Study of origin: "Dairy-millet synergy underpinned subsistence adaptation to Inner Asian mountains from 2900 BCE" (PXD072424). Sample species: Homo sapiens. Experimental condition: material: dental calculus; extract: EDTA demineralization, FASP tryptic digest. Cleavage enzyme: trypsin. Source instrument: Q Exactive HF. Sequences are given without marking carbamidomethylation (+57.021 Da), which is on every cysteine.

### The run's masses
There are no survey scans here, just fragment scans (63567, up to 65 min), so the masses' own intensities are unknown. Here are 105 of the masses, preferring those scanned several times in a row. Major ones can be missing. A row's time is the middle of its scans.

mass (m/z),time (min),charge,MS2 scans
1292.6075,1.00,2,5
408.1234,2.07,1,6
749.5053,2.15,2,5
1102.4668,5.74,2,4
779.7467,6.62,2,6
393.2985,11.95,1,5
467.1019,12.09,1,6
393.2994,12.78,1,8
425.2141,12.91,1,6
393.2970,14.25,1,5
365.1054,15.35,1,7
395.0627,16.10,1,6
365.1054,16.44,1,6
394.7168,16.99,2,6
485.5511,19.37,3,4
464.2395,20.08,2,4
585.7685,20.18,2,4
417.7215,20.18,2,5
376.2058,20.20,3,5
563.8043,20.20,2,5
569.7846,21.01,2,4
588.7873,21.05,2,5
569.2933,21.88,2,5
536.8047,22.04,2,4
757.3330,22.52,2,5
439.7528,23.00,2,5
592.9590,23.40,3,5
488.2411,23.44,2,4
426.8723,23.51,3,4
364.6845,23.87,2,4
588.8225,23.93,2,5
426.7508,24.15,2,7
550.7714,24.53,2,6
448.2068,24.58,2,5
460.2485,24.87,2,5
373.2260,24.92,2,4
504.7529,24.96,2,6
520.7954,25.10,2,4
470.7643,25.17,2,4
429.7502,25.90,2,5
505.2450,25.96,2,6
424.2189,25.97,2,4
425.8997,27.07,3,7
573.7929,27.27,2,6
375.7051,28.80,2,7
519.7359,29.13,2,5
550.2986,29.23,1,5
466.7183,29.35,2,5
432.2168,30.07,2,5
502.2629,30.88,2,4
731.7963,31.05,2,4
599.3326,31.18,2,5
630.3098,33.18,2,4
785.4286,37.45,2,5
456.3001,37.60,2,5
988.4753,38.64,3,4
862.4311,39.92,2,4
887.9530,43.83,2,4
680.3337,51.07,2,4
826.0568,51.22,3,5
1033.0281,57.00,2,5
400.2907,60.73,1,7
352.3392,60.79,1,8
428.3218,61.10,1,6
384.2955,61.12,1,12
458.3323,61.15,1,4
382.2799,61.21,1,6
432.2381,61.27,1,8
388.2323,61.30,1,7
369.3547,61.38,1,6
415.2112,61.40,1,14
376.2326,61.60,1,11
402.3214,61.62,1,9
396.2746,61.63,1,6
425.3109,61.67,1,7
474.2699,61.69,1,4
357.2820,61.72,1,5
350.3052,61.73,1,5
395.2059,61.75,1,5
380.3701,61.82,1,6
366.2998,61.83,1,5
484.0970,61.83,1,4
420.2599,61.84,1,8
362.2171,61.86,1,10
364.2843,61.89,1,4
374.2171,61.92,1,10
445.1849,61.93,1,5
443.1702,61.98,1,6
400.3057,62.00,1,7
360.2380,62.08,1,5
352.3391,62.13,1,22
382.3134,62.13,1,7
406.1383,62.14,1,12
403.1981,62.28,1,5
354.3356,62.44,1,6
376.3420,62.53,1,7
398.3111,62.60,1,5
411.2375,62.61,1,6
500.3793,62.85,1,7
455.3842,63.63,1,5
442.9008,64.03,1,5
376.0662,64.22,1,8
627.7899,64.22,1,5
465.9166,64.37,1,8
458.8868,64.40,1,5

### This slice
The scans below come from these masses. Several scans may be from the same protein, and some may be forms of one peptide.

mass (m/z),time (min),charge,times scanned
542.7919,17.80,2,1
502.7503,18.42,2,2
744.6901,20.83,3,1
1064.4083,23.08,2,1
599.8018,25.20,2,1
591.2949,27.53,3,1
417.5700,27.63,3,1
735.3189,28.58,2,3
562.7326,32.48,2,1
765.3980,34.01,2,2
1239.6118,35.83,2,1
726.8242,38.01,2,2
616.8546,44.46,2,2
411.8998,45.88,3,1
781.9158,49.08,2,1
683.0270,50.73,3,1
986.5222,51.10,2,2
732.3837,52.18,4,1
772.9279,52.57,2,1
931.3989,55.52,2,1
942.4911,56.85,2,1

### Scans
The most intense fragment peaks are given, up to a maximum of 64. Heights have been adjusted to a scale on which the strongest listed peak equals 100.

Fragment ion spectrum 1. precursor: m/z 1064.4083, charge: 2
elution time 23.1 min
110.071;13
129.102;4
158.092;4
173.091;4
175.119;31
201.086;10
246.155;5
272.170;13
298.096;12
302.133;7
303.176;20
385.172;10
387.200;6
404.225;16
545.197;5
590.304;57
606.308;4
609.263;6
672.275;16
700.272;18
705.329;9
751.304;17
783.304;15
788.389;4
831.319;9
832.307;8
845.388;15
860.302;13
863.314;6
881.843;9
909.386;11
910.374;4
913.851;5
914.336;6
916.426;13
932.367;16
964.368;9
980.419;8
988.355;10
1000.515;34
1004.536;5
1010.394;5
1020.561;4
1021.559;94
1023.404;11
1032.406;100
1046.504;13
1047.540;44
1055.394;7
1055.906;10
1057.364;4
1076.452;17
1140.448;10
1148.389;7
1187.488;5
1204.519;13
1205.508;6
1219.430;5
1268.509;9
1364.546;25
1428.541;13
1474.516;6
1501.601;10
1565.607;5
Peptide matches:
1. AETTCHCQCAGM(+15.99)DWTGAR [99%]
Peaks accounted for: H immonium 110.071; y1-17 158.092; a2 173.091; y1 175.119; b2 201.086; y2 246.155; b3 302.133; y3 303.176; b4-18 385.172; y4-17 387.200; y4 404.225; b5-18 545.197; y5 590.304; a6 672.275; b6 700.272; y6 705.329; y13-64^2+ 751.304; y13^2+ 783.304; y14-64^2+ 831.319; a7 832.307; y8-64 845.388; b7 860.302; y14^2+ 863.314; y15-64^2+ 881.843; y8 909.386; y15^2+ 913.851; y9-64 916.426; y16-64^2+ 932.367; y16^2+ 964.368; y9 980.419; b8 988.355; parent-64^2+ 1032.406; parent-18^2+ 1055.394; y10-64 1076.452; y10 1140.448; b9 1148.389; y11-64 1204.519; b10 1219.430; y11 1268.509; y12-64 1364.546; y12 1428.541; b13-64 1474.516; y13-64 1501.601; y13 1565.607

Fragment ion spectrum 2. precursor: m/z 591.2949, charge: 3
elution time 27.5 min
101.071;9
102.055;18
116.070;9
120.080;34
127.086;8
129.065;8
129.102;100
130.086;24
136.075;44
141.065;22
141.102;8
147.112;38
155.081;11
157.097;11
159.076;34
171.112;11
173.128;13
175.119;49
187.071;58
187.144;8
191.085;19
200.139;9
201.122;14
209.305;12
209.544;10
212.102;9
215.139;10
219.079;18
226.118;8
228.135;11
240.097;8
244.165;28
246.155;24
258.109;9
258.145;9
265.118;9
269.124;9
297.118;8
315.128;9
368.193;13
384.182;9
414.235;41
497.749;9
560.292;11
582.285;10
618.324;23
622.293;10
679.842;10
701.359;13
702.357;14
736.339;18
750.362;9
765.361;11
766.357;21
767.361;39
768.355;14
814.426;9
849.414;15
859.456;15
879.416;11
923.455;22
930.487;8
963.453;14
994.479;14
Peptide matches:
1. KKTEGTYDLPYWDR [25%]
2. QAGVMGFPGPKGAAGEP(+15.99)GK [5%]
Peaks accounted for, taking the likeliest candidate: E immonium 102.055; b2^2+ 129.102; Y immonium 136.075; b3-17^2+ 171.112; y1 175.119; y5 736.339; y6 849.414; b8 923.455

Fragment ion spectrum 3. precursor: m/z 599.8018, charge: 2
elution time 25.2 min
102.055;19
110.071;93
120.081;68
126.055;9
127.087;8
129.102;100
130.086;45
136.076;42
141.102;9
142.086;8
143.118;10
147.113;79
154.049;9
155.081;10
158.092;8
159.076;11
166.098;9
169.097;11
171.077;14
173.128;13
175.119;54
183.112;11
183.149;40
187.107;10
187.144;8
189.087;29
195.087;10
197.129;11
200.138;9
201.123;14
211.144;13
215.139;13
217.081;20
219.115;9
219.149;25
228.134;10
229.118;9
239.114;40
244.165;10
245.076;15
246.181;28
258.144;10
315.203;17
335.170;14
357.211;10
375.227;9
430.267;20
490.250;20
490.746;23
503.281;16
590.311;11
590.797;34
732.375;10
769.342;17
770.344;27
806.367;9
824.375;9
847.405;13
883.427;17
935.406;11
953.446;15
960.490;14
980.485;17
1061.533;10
Peptide matches:
1. HTLN(+0.98)Q(+0.98)IDEVK [98%]
Peaks accounted for: E immonium 102.055; H immonium 110.071; y1-18 129.102; y1-17 130.086; y1 147.113; b2 239.114; y2 246.181; y3-18 357.211; y3 375.227; y4 490.250; parent-18^2+ 590.797; y6 732.375; b7-18 806.367; b7 824.375; y7 847.405; b8-18 935.406; y8 960.490; y9 1061.533

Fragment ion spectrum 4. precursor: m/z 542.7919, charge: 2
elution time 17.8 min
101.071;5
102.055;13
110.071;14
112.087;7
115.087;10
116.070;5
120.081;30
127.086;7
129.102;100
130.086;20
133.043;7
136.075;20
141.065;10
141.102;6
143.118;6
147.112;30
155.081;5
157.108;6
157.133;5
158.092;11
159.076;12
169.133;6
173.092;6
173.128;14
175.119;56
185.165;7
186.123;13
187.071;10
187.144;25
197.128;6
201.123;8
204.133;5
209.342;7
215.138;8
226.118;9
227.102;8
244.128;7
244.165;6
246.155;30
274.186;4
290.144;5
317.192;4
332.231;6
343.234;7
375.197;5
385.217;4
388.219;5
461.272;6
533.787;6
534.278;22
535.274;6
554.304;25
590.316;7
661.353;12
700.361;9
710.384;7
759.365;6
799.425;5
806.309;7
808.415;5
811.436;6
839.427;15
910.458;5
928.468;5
Peptide matches:
1. RQ(+0.98)VPVEEAR [99%]
Peaks accounted for: E immonium 102.055; R-17 immonium 112.087; y1-18 157.108; y1-17 158.092; y1 175.119; y2 246.155; y3 375.197; b3 385.217; parent-18^2+ 533.787; parent-17^2+ 534.278; y6 700.361; b6 710.384; y7 799.425; b7 839.427; b8 910.458; y8 928.468

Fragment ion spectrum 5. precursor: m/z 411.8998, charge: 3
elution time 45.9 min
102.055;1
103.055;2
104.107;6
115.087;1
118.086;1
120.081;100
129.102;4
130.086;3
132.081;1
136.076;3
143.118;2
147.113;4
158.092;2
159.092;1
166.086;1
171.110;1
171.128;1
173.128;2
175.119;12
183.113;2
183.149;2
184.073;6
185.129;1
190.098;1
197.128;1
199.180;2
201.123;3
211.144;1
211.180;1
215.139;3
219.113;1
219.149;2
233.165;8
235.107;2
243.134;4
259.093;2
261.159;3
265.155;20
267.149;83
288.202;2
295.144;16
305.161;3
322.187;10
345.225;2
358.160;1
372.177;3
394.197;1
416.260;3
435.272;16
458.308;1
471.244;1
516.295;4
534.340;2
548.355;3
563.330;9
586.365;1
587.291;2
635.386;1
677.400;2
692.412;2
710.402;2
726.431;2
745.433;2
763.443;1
Peptide matches:
1. IQ(+0.98)EVAGSLIFR [98%]
Peaks accounted for: E immonium 102.055; F immonium 120.081; y1-17 158.092; int. SL-28 173.128; y1 175.119; int. SL-18 183.113; int. SL 201.123; a2 215.139; int. IF-28 233.165; b2 243.134; int. Q(+0.98)E 259.093; int. IF 261.159; y2-17 305.161; y2 322.187; int. Q(+0.98)EV 358.160; b3 372.177; y3 435.272; b4 471.244; y4 548.355; y5 635.386; y6 692.412; y7-18 745.433; y7 763.443

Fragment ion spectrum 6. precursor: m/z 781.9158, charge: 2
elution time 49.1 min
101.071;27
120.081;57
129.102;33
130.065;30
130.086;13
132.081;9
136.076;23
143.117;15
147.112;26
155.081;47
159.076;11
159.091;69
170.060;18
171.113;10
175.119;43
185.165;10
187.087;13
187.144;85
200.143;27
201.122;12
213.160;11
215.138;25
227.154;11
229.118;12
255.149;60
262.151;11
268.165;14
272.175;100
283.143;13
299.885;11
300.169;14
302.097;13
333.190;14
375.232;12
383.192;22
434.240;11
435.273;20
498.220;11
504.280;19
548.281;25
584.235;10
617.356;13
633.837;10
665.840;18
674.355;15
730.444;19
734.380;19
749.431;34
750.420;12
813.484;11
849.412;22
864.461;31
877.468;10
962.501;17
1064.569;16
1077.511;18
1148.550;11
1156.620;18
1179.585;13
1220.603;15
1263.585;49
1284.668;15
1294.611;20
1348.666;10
Peptide matches:
1. TIQN(+0.98)DIM(+15.99)LLQ(+0.98)LSR [85%]
Peaks accounted for: Q immonium 101.071; y1 175.119; a2 187.144; b2 215.138; y2 262.151; y3 375.232; y4 504.280; y5 617.356; y11-18^2+ 665.840; y6 730.444; y7 877.468; y10-64 1156.620; y10 1220.603; y11-64 1284.668; y11 1348.666

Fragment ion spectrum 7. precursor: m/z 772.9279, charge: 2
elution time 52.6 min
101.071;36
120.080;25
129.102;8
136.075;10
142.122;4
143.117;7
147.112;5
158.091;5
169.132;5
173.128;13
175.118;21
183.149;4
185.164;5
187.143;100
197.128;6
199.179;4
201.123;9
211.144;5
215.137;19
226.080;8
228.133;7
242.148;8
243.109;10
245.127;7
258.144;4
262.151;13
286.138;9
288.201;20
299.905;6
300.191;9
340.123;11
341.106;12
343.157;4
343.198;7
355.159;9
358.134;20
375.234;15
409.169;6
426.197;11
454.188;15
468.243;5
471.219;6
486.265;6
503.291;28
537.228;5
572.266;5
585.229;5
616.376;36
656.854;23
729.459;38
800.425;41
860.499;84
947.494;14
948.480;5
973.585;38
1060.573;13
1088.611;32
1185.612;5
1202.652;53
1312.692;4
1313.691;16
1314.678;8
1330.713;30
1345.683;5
Compared with scan 6, the neutral mass is about 17.98 Da lighter. Shared peaks include that scan's b2, y1, y2 and y3. Moved by the same mass: that scan's y10 to 1202.652, y11 to 1330.713.
Peptide matches:
1. TIQNDIMLLQLSR [99%]
Peaks accounted for: Q immonium 101.071; y1-17 158.091; int. LS-28 173.128; y1 175.118; a2 187.143; b2-18 197.128; int. LS 201.123; b2 215.137; int. IQ 242.148; int. QN 243.109; y2 262.151; int. NDI 343.157; b3 343.198; int. QND 358.134; y3 375.234; int. IQND 471.219; y4-17 486.265; y4 503.291; b5 572.266; y5 616.376; y11-18^2+ 656.854; y6 729.459; y7 860.499; y8 973.585; y9 1088.611; y10 1202.652; y11-18 1312.692; y11-17 1313.691; y11 1330.713

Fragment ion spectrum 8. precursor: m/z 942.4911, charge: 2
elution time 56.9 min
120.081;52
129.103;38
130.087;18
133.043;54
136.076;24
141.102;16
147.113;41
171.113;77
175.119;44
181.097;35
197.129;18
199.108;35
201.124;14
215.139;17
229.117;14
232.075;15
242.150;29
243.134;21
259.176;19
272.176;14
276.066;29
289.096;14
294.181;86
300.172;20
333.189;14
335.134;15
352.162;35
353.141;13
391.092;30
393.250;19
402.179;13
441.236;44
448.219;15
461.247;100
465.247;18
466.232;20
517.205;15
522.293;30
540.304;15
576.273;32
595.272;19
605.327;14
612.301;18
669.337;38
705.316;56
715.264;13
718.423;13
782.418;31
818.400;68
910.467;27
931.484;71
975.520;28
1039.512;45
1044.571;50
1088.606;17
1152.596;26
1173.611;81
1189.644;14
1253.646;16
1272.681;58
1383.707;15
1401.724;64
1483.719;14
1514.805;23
Peptide matches:
1. LGACNNTLKQLM(+15.99)EVFK picked at isotope +2 [80%]
2. LGACN(+0.98)NTLKQLM(+15.99)EVFK picked at isotope +1 [15%]
Peaks accounted for, taking the likeliest candidate: F immonium 120.081; y1-18 129.103; y1-17 130.087; C(cam) immonium 133.043; y1 147.113; b2 171.113; b3 242.150; int. GAC 289.096; y2 294.181; y3 393.250; b4 402.179; y4 522.293; y5-64 605.327; y6 782.418; y7 910.467

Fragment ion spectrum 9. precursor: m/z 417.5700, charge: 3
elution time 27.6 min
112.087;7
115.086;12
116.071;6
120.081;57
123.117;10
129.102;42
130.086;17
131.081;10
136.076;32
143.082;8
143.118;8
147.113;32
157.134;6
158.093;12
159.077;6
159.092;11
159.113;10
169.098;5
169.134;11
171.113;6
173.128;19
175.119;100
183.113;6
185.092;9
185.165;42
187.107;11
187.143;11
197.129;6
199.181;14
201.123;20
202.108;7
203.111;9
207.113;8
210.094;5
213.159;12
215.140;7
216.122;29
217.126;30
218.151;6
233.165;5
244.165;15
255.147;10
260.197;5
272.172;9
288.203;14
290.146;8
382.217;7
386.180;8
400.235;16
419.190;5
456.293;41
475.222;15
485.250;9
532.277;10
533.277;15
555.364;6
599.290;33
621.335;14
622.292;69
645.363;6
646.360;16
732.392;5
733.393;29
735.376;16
Peptide matches:
1. N(+0.98)RNVNPVALPR [70%]
2. NRN(+0.98)VNPVALPR [25%]
Peaks accounted for, taking the likeliest candidate: R-17 immonium 112.087; y1-17 158.093; y1 175.119; y2-17 255.147; y2 272.172; b3 386.180; y4 456.293; b4 485.250; y5 555.364; b5 599.290

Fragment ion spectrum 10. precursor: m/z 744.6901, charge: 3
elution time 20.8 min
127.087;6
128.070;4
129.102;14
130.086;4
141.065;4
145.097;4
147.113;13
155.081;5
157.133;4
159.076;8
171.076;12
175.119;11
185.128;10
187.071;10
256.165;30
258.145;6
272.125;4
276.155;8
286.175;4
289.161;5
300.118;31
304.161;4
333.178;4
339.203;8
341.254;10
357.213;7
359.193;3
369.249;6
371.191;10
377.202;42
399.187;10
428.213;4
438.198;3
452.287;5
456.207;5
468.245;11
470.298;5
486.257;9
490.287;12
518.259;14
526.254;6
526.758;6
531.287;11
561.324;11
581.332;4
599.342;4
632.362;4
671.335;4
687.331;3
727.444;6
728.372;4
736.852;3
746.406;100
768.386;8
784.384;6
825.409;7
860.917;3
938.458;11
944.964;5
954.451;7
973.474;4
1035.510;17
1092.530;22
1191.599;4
Peptide matches:
1. GETGP(+15.99)AGRP(+15.99)GEVGPP(+15.99)GPP(+15.99)GPAGEK [35%]
Peaks accounted for: y1-18 129.102; y1-17 130.086; y1 147.113; a2 159.076; b2 187.071; y2-18 258.145; int. TGP(+15.99) 272.125; y2 276.155; int. P(+15.99)GE 300.118; y3 333.178; int. P(+15.99)GEV 399.187; int. P(+15.99)GPP(+15.99)G 438.198; int. P(+15.99)GEVG 456.207; y11^2+ 518.259; y7 671.335; y16-18^2+ 736.852; y8 768.386; y9 825.409; y10 938.458; y11 1035.510; y12 1092.530; y13 1191.599

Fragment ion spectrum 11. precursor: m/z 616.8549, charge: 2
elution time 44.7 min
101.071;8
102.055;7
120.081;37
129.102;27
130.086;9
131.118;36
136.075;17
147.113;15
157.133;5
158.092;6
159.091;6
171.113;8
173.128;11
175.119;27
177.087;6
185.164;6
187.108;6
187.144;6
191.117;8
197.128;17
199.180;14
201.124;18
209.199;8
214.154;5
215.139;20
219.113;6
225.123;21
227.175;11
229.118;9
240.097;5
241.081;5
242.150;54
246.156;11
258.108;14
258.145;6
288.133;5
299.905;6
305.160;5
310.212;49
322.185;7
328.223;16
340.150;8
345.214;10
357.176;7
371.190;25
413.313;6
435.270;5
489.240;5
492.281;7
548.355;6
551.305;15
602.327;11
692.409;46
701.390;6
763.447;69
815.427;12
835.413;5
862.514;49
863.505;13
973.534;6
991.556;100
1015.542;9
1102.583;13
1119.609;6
Against scan 5, the neutral mass is about 0.98 Da lighter. The peaks in common include that scan's y1, y2, y3, y4, y6 and y7. Shifted by that mass: scan 5's b2 to 242.150, b3 to 371.190.
Peptide matches:
1. IQEVAGSLIFR [99%]
Peaks accounted for: Q immonium 101.071; E immonium 102.055; F immonium 120.081; y1-17 158.092; int. VA 171.113; int. SL-28 173.128; y1 175.119; int. LI-28 199.180; int. SL 201.124; a2 214.154; b2-17 225.123; int. LI 227.175; int. EV 229.118; int. QE-18 240.097; b2 242.150; int. QE 258.108; int. GSL 258.145; y2-17 305.160; y2 322.185; int. QEV 357.176; b3 371.190; y3 435.270; y4 548.355; y10-18^2+ 551.305; y6 692.409; y7 763.447; y8 862.514; y9 991.556; y10-17 1102.583; y10 1119.609

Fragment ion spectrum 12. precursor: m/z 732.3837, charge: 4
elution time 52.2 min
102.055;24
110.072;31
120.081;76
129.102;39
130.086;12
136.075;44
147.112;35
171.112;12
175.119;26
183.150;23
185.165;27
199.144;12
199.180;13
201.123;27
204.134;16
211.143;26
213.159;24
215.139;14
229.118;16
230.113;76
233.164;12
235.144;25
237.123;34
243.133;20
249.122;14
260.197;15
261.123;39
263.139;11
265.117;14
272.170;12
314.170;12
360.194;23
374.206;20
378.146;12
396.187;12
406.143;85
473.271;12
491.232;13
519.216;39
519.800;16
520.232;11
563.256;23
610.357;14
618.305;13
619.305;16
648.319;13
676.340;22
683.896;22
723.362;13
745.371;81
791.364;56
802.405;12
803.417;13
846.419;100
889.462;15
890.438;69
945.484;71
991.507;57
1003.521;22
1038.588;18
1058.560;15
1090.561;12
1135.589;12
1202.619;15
Peptide matches:
1. LPPFTRPPLMSQAATNTVIVTNSENAR picked at isotope +1 [30%]
2. LPPFTRPPLMSQAATN(+0.98)TVIVTNSENAR [25%]
3. LPPFTRPPLMSQ(+0.98)AATNTVIVTNSENAR [25%]
Peaks accounted for, taking the likeliest candidate: E immonium 102.055; F immonium 120.081; y1 175.119; a2 183.150; b2 211.143; y3 360.194; y7^2+ 396.187; y14^2+ 745.371; y7 791.364; y8 890.438; y9 1003.521

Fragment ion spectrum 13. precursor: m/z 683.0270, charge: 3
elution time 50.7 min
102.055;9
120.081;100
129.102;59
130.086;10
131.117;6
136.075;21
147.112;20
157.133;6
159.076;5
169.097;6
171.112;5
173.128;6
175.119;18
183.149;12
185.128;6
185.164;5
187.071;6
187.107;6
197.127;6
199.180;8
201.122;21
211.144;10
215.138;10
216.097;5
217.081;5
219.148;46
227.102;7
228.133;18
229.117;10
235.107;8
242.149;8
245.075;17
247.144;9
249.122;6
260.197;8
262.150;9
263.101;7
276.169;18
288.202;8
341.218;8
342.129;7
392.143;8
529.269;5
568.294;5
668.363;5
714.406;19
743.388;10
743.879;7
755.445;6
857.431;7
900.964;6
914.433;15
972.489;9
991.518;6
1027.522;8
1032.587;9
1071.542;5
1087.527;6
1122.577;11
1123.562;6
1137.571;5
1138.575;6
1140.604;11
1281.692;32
Peptide matches:
1. VFDEFKPLVEEPQ(+0.98)N(+0.98)LIK [85%]
Peaks accounted for: E immonium 102.055; F immonium 120.081; y1-18 129.102; y1-17 130.086; y1 147.112; a2 219.148; b2 247.144; y2 260.197; int. PQ(+0.98)N(+0.98) 342.129; int. FDE 392.143; int. PLVEE 568.294; y6 714.406; y15^2+ 900.964; y8 972.489; y11 1281.692

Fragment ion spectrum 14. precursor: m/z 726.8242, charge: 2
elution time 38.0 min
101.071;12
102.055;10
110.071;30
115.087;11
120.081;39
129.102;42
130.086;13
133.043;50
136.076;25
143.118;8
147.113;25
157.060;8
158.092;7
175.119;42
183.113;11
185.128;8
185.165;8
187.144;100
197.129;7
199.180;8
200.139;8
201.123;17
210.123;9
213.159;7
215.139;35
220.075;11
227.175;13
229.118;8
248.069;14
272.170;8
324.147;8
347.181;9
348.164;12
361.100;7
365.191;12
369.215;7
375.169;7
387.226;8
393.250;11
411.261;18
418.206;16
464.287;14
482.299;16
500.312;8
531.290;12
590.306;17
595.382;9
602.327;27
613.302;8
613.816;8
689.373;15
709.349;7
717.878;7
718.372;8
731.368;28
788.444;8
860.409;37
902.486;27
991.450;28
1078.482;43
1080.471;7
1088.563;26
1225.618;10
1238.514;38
Peptide matches:
1. TLCSMEEAINER [99%]
Peaks accounted for: E immonium 102.055; C(cam) immonium 133.043; y1-17 158.092; y1 175.119; a2 187.144; b2-18 197.129; b2 215.139; b3 375.169; y3 418.206; y4 531.290; y5 602.327; y6 731.368; y7 860.409; y8 991.450; y9 1078.482; y10 1238.514

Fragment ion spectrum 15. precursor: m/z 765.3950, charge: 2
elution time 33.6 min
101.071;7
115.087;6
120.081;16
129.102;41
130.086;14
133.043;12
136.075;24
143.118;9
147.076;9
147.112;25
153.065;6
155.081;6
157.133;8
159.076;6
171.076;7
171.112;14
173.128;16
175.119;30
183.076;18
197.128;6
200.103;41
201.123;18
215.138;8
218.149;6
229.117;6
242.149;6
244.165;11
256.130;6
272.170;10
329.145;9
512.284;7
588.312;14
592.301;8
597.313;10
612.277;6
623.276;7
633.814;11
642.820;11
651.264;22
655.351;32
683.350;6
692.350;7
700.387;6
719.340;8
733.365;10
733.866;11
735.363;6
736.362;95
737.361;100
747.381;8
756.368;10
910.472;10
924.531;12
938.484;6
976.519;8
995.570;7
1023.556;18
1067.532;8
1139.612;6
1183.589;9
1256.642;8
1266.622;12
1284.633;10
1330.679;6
Peptide matches:
1. AQEGLRPGTLCTVAG [99%]
Peaks accounted for: Q immonium 101.071; C(cam) immonium 133.043; y2 147.076; b2-17 183.076; b2 200.103; int. PGT 256.130; b3 329.145; b10^2+ 512.284; b11^2+ 592.301; b12-18^2+ 633.814; b12^2+ 642.820; b6 655.351; b13-18^2+ 683.350; b13^2+ 692.350; b9 910.472; b10 1023.556; b11 1183.589; a12 1256.642; b12-18 1266.622; b12 1284.633; y13 1330.679

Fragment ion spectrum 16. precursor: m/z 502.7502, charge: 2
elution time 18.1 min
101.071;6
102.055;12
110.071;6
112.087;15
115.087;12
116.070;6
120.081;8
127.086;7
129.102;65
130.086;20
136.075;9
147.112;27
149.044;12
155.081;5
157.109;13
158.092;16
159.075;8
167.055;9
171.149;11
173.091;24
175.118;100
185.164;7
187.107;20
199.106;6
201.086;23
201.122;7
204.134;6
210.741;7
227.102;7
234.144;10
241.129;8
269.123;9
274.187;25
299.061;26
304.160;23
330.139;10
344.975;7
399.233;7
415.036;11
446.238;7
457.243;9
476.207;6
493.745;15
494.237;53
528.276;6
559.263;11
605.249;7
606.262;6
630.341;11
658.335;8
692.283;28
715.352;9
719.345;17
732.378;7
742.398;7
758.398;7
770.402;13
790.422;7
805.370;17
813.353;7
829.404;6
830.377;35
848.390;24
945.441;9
Peptide matches:
1. RQ(+0.98)ICVGDR [99%]
Peaks accounted for: R-17 immonium 112.087; y1-18 157.109; y1-17 158.092; y1 175.118; b2-17 269.123; y3-17 330.139; b3 399.233; y4 446.238; parent-18^2+ 493.745; parent-17^2+ 494.237; b4 559.263; y5 606.262; a5 630.341; b5 658.335; b6 715.352; y6 719.345; b7-17 813.353; b7 830.377; y7 848.390

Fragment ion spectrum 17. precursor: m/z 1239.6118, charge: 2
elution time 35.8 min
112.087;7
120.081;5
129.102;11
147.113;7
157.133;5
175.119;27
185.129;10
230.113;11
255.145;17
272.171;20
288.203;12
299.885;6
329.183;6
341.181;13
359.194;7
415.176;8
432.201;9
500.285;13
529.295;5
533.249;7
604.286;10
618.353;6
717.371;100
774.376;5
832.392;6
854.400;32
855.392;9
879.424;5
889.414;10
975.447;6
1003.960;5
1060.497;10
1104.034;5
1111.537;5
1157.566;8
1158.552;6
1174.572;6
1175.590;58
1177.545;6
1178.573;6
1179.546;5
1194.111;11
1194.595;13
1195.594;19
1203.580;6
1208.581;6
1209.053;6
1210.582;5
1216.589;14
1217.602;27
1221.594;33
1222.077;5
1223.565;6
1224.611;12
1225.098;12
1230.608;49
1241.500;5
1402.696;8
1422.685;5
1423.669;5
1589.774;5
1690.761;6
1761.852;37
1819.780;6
Peptide matches:
1. AISSIGLECQSVTSRGDLATCPR [99%]
Peaks accounted for: R-17 immonium 112.087; a2 157.133; y1 175.119; b2 185.129; y2-17 255.145; y2 272.171; b4-18 341.181; b4 359.194; y3-17 415.176; y3 432.201; b6 529.295; y4 533.249; y5 604.286; y6 717.371; y14^2+ 774.376; y7 832.392; y15^2+ 854.400; y8 889.414; y17^2+ 975.447; y18^2+ 1003.960; y19^2+ 1060.497; b21^2+ 1104.034; y22-17^2+ 1195.594; y11-17 1216.589; parent-18^2+ 1230.608; y13-17 1402.696; b15 1589.774; y15-17 1690.761; b17 1761.852; y16-17 1819.780

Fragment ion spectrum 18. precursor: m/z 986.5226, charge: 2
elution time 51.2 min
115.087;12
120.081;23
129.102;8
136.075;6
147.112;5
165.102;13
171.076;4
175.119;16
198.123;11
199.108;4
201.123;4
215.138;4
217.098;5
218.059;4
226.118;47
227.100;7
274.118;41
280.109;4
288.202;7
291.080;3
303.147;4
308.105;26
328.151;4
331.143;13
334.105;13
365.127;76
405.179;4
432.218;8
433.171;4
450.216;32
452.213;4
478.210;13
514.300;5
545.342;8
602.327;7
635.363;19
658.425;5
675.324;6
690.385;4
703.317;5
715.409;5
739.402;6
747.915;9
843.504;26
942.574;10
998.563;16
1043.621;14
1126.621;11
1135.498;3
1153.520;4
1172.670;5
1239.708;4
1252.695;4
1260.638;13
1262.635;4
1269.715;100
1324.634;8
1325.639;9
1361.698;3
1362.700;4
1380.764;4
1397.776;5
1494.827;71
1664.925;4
Peptide matches:
1. FCGLPQPETVGQLGTVLR [99%]
Peaks accounted for: F immonium 120.081; y1 175.119; int. PQ-28 198.123; int. PE-28 199.108; int. TV 201.123; int. CG 218.059; int. PQ 226.118; int. PE 227.100; a2 280.109; y2 288.202; b2 308.105; int. PET 328.151; int. CGL 331.143; b3 365.127; a4 450.216; int. PQPE 452.213; b4 478.210; y5 545.342; y12^2+ 635.363; y6 658.425; a6 675.324; y13-18^2+ 690.385; b6 703.317; y14-17^2+ 739.402; y14^2+ 747.915; y8 843.504; y9 942.574; y10 1043.621; y11 1172.670; y12-17 1252.695; y12 1269.715; y13-17 1380.764; y13 1397.776; y14 1494.827; y16 1664.925

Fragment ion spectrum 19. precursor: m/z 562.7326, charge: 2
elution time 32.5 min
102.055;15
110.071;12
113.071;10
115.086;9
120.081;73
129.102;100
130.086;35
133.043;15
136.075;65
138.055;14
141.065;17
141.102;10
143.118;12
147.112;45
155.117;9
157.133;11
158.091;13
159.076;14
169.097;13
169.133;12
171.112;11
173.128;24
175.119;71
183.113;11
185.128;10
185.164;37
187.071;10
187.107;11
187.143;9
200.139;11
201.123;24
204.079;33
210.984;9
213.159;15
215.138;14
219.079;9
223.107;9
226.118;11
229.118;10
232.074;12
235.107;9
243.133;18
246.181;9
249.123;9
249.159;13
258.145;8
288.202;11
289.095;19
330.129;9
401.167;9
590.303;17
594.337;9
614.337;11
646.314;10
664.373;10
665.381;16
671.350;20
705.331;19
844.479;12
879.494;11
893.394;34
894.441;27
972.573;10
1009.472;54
Relative to scan 1, the neutral mass is about 1003.35 Da lighter. The peaks in common include scan 1's y1, y5 and y6.
Peptide matches:
1. CAGMDWTGAR [99%]
Peaks accounted for: a1 133.043; y1-17 158.091; y1 175.119; a2 204.079; b2 232.074; b3 289.095; y5 590.303; y6 705.331; y8 893.394

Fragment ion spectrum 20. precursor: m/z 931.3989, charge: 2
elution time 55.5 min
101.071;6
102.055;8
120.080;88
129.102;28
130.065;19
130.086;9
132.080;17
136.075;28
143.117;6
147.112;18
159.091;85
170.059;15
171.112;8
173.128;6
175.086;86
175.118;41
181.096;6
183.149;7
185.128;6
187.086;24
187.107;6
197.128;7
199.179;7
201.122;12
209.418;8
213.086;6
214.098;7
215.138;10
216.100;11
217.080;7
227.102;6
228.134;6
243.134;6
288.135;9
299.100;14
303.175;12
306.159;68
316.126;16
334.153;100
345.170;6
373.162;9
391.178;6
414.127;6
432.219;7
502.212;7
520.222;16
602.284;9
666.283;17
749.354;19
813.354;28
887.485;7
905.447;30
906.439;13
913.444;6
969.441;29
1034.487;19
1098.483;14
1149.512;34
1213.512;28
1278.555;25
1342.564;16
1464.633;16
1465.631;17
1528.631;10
Peptide matches:
1. FWWEN(+0.98)EGVFSM(+15.99)Q(+0.98)QR [90%]
2. FWWEN(+0.98)EGVFSM(+15.99)QQ(+0.98)R [10%]
Peaks accounted for, taking the likeliest candidate: Q immonium 101.071; E immonium 102.055; F immonium 120.080; W immonium 159.091; y1 175.118; int. WE-28 288.135; y2 303.175; a2 306.159; int. WE 316.126; b2 334.153; int. WW-28 345.170; int. WW 373.162; y3 432.219; y5-64 602.284; y5 666.283; y6-64 749.354; y6 813.354; y8-64 905.447; y8 969.441; y9-64 1034.487; y9 1098.483; y10-64 1149.512; y10 1213.512; y11-64 1278.555; y11 1342.564; y12-64 1464.633; y12-64 iso1 1465.631; y12 1528.631

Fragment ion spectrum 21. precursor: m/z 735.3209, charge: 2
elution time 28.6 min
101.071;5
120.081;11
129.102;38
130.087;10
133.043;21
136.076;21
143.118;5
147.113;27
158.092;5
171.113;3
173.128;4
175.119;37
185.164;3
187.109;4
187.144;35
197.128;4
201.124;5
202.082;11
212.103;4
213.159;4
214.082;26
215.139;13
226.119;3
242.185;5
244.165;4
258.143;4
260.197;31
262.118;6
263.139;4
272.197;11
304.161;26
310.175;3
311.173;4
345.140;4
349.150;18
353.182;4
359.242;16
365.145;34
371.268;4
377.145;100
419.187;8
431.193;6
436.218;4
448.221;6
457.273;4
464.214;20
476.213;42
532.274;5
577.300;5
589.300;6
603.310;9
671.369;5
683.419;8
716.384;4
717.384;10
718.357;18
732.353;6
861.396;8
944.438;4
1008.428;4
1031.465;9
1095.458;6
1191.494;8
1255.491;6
Compared with scan 14, this peptide measures about 16.99 Da heavier. Shared peaks include that scan's b2 and y1. Shifted by that mass: scan 14's y8 to 1008.428, y9 to 1095.458, y10 to 1255.491.
Peptide matches:
1. TLCSM(+15.99)EEAIN(+0.98)ER [99%]
Peaks accounted for: C(cam) immonium 133.043; y1-17 158.092; y1 175.119; a2 187.144; b2-18 197.128; b2 215.139; y2 304.161; y3 419.187; y4 532.274; y5 603.310; y6 732.353; y7 861.396; y8 1008.428; y9-64 1031.465; y9 1095.458; y10-64 1191.494; y10 1255.491

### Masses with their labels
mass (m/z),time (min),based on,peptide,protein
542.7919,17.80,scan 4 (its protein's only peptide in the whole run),RQ(+0.98)VPVEEAR,RALB (rests on one peptide)
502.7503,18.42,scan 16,RQ(+0.98)ICVGDR,CTSG
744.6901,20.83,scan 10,GETGP(+15.99)AGRP(+15.99)GEVGPP(+15.99)GPP(+15.99)GPAGEK (only a guess),"COL1A1, if the peptide is right"
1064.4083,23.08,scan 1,AETTCHCQCAGM(+15.99)DWTGAR,RETN
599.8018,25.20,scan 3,HTLN(+0.98)Q(+0.98)IDEVK,AHSG
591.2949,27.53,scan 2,KKTEGTYDLPYWDR (only a guess),-
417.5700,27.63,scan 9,N(+0.98)RNVNPVALPR (site uncertain),CTSG
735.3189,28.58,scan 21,TLCSM(+15.99)EEAIN(+0.98)ER,RETN
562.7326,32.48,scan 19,CAGMDWTGAR,RETN
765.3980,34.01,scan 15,AQEGLRPGTLCTVAG,CTSG
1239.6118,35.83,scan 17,AISSIGLECQSVTSRGDLATCPR,RETN
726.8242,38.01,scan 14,TLCSMEEAINER,RETN
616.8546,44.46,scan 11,IQEVAGSLIFR,RETN
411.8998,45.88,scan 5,IQ(+0.98)EVAGSLIFR,RETN
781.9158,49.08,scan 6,TIQN(+0.98)DIM(+15.99)LLQ(+0.98)LSR,CTSG
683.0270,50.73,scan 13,VFDEFKPLVEEPQ(+0.98)N(+0.98)LIK,ALB
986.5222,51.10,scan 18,FCGLPQPETVGQLGTVLR,MPO
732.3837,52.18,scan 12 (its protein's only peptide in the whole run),LPPFTRPPLMSQAATNTVIVTNSENAR picked at isotope +1 (modification uncertain),MPEG1 (rests on one peptide)
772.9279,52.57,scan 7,TIQNDIMLLQLSR,CTSG
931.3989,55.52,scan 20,FWWEN(+0.98)EGVFSM(+15.99)Q(+0.98)QR (site uncertain),MPO
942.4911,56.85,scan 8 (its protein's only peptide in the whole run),LGACNNTLKQLM(+15.99)EVFK picked at isotope +2 (uncertain),"SERPINC1 of Bos taurus, a contaminant (rests on one peptide)"

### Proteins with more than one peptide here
- Scans 1, 5, 11, 14, 17, 19 and 21: 5 peptides of Resistin (RETN, Q9HD89). These scans cover residues 20-65 and 85-102 of its 108 residues.
- Scans 6, 7, 9, 15 and 16: 4 peptides of Cathepsin G (CTSG, P08311). These scans cover residues 104-116, 121-146 and 183-190 of its 255 residues.
- Scans 18 and 20: 2 peptides of Myeloperoxidase (MPO, P05164). These scans cover residues 605-622 and 678-691 of its 745 residues.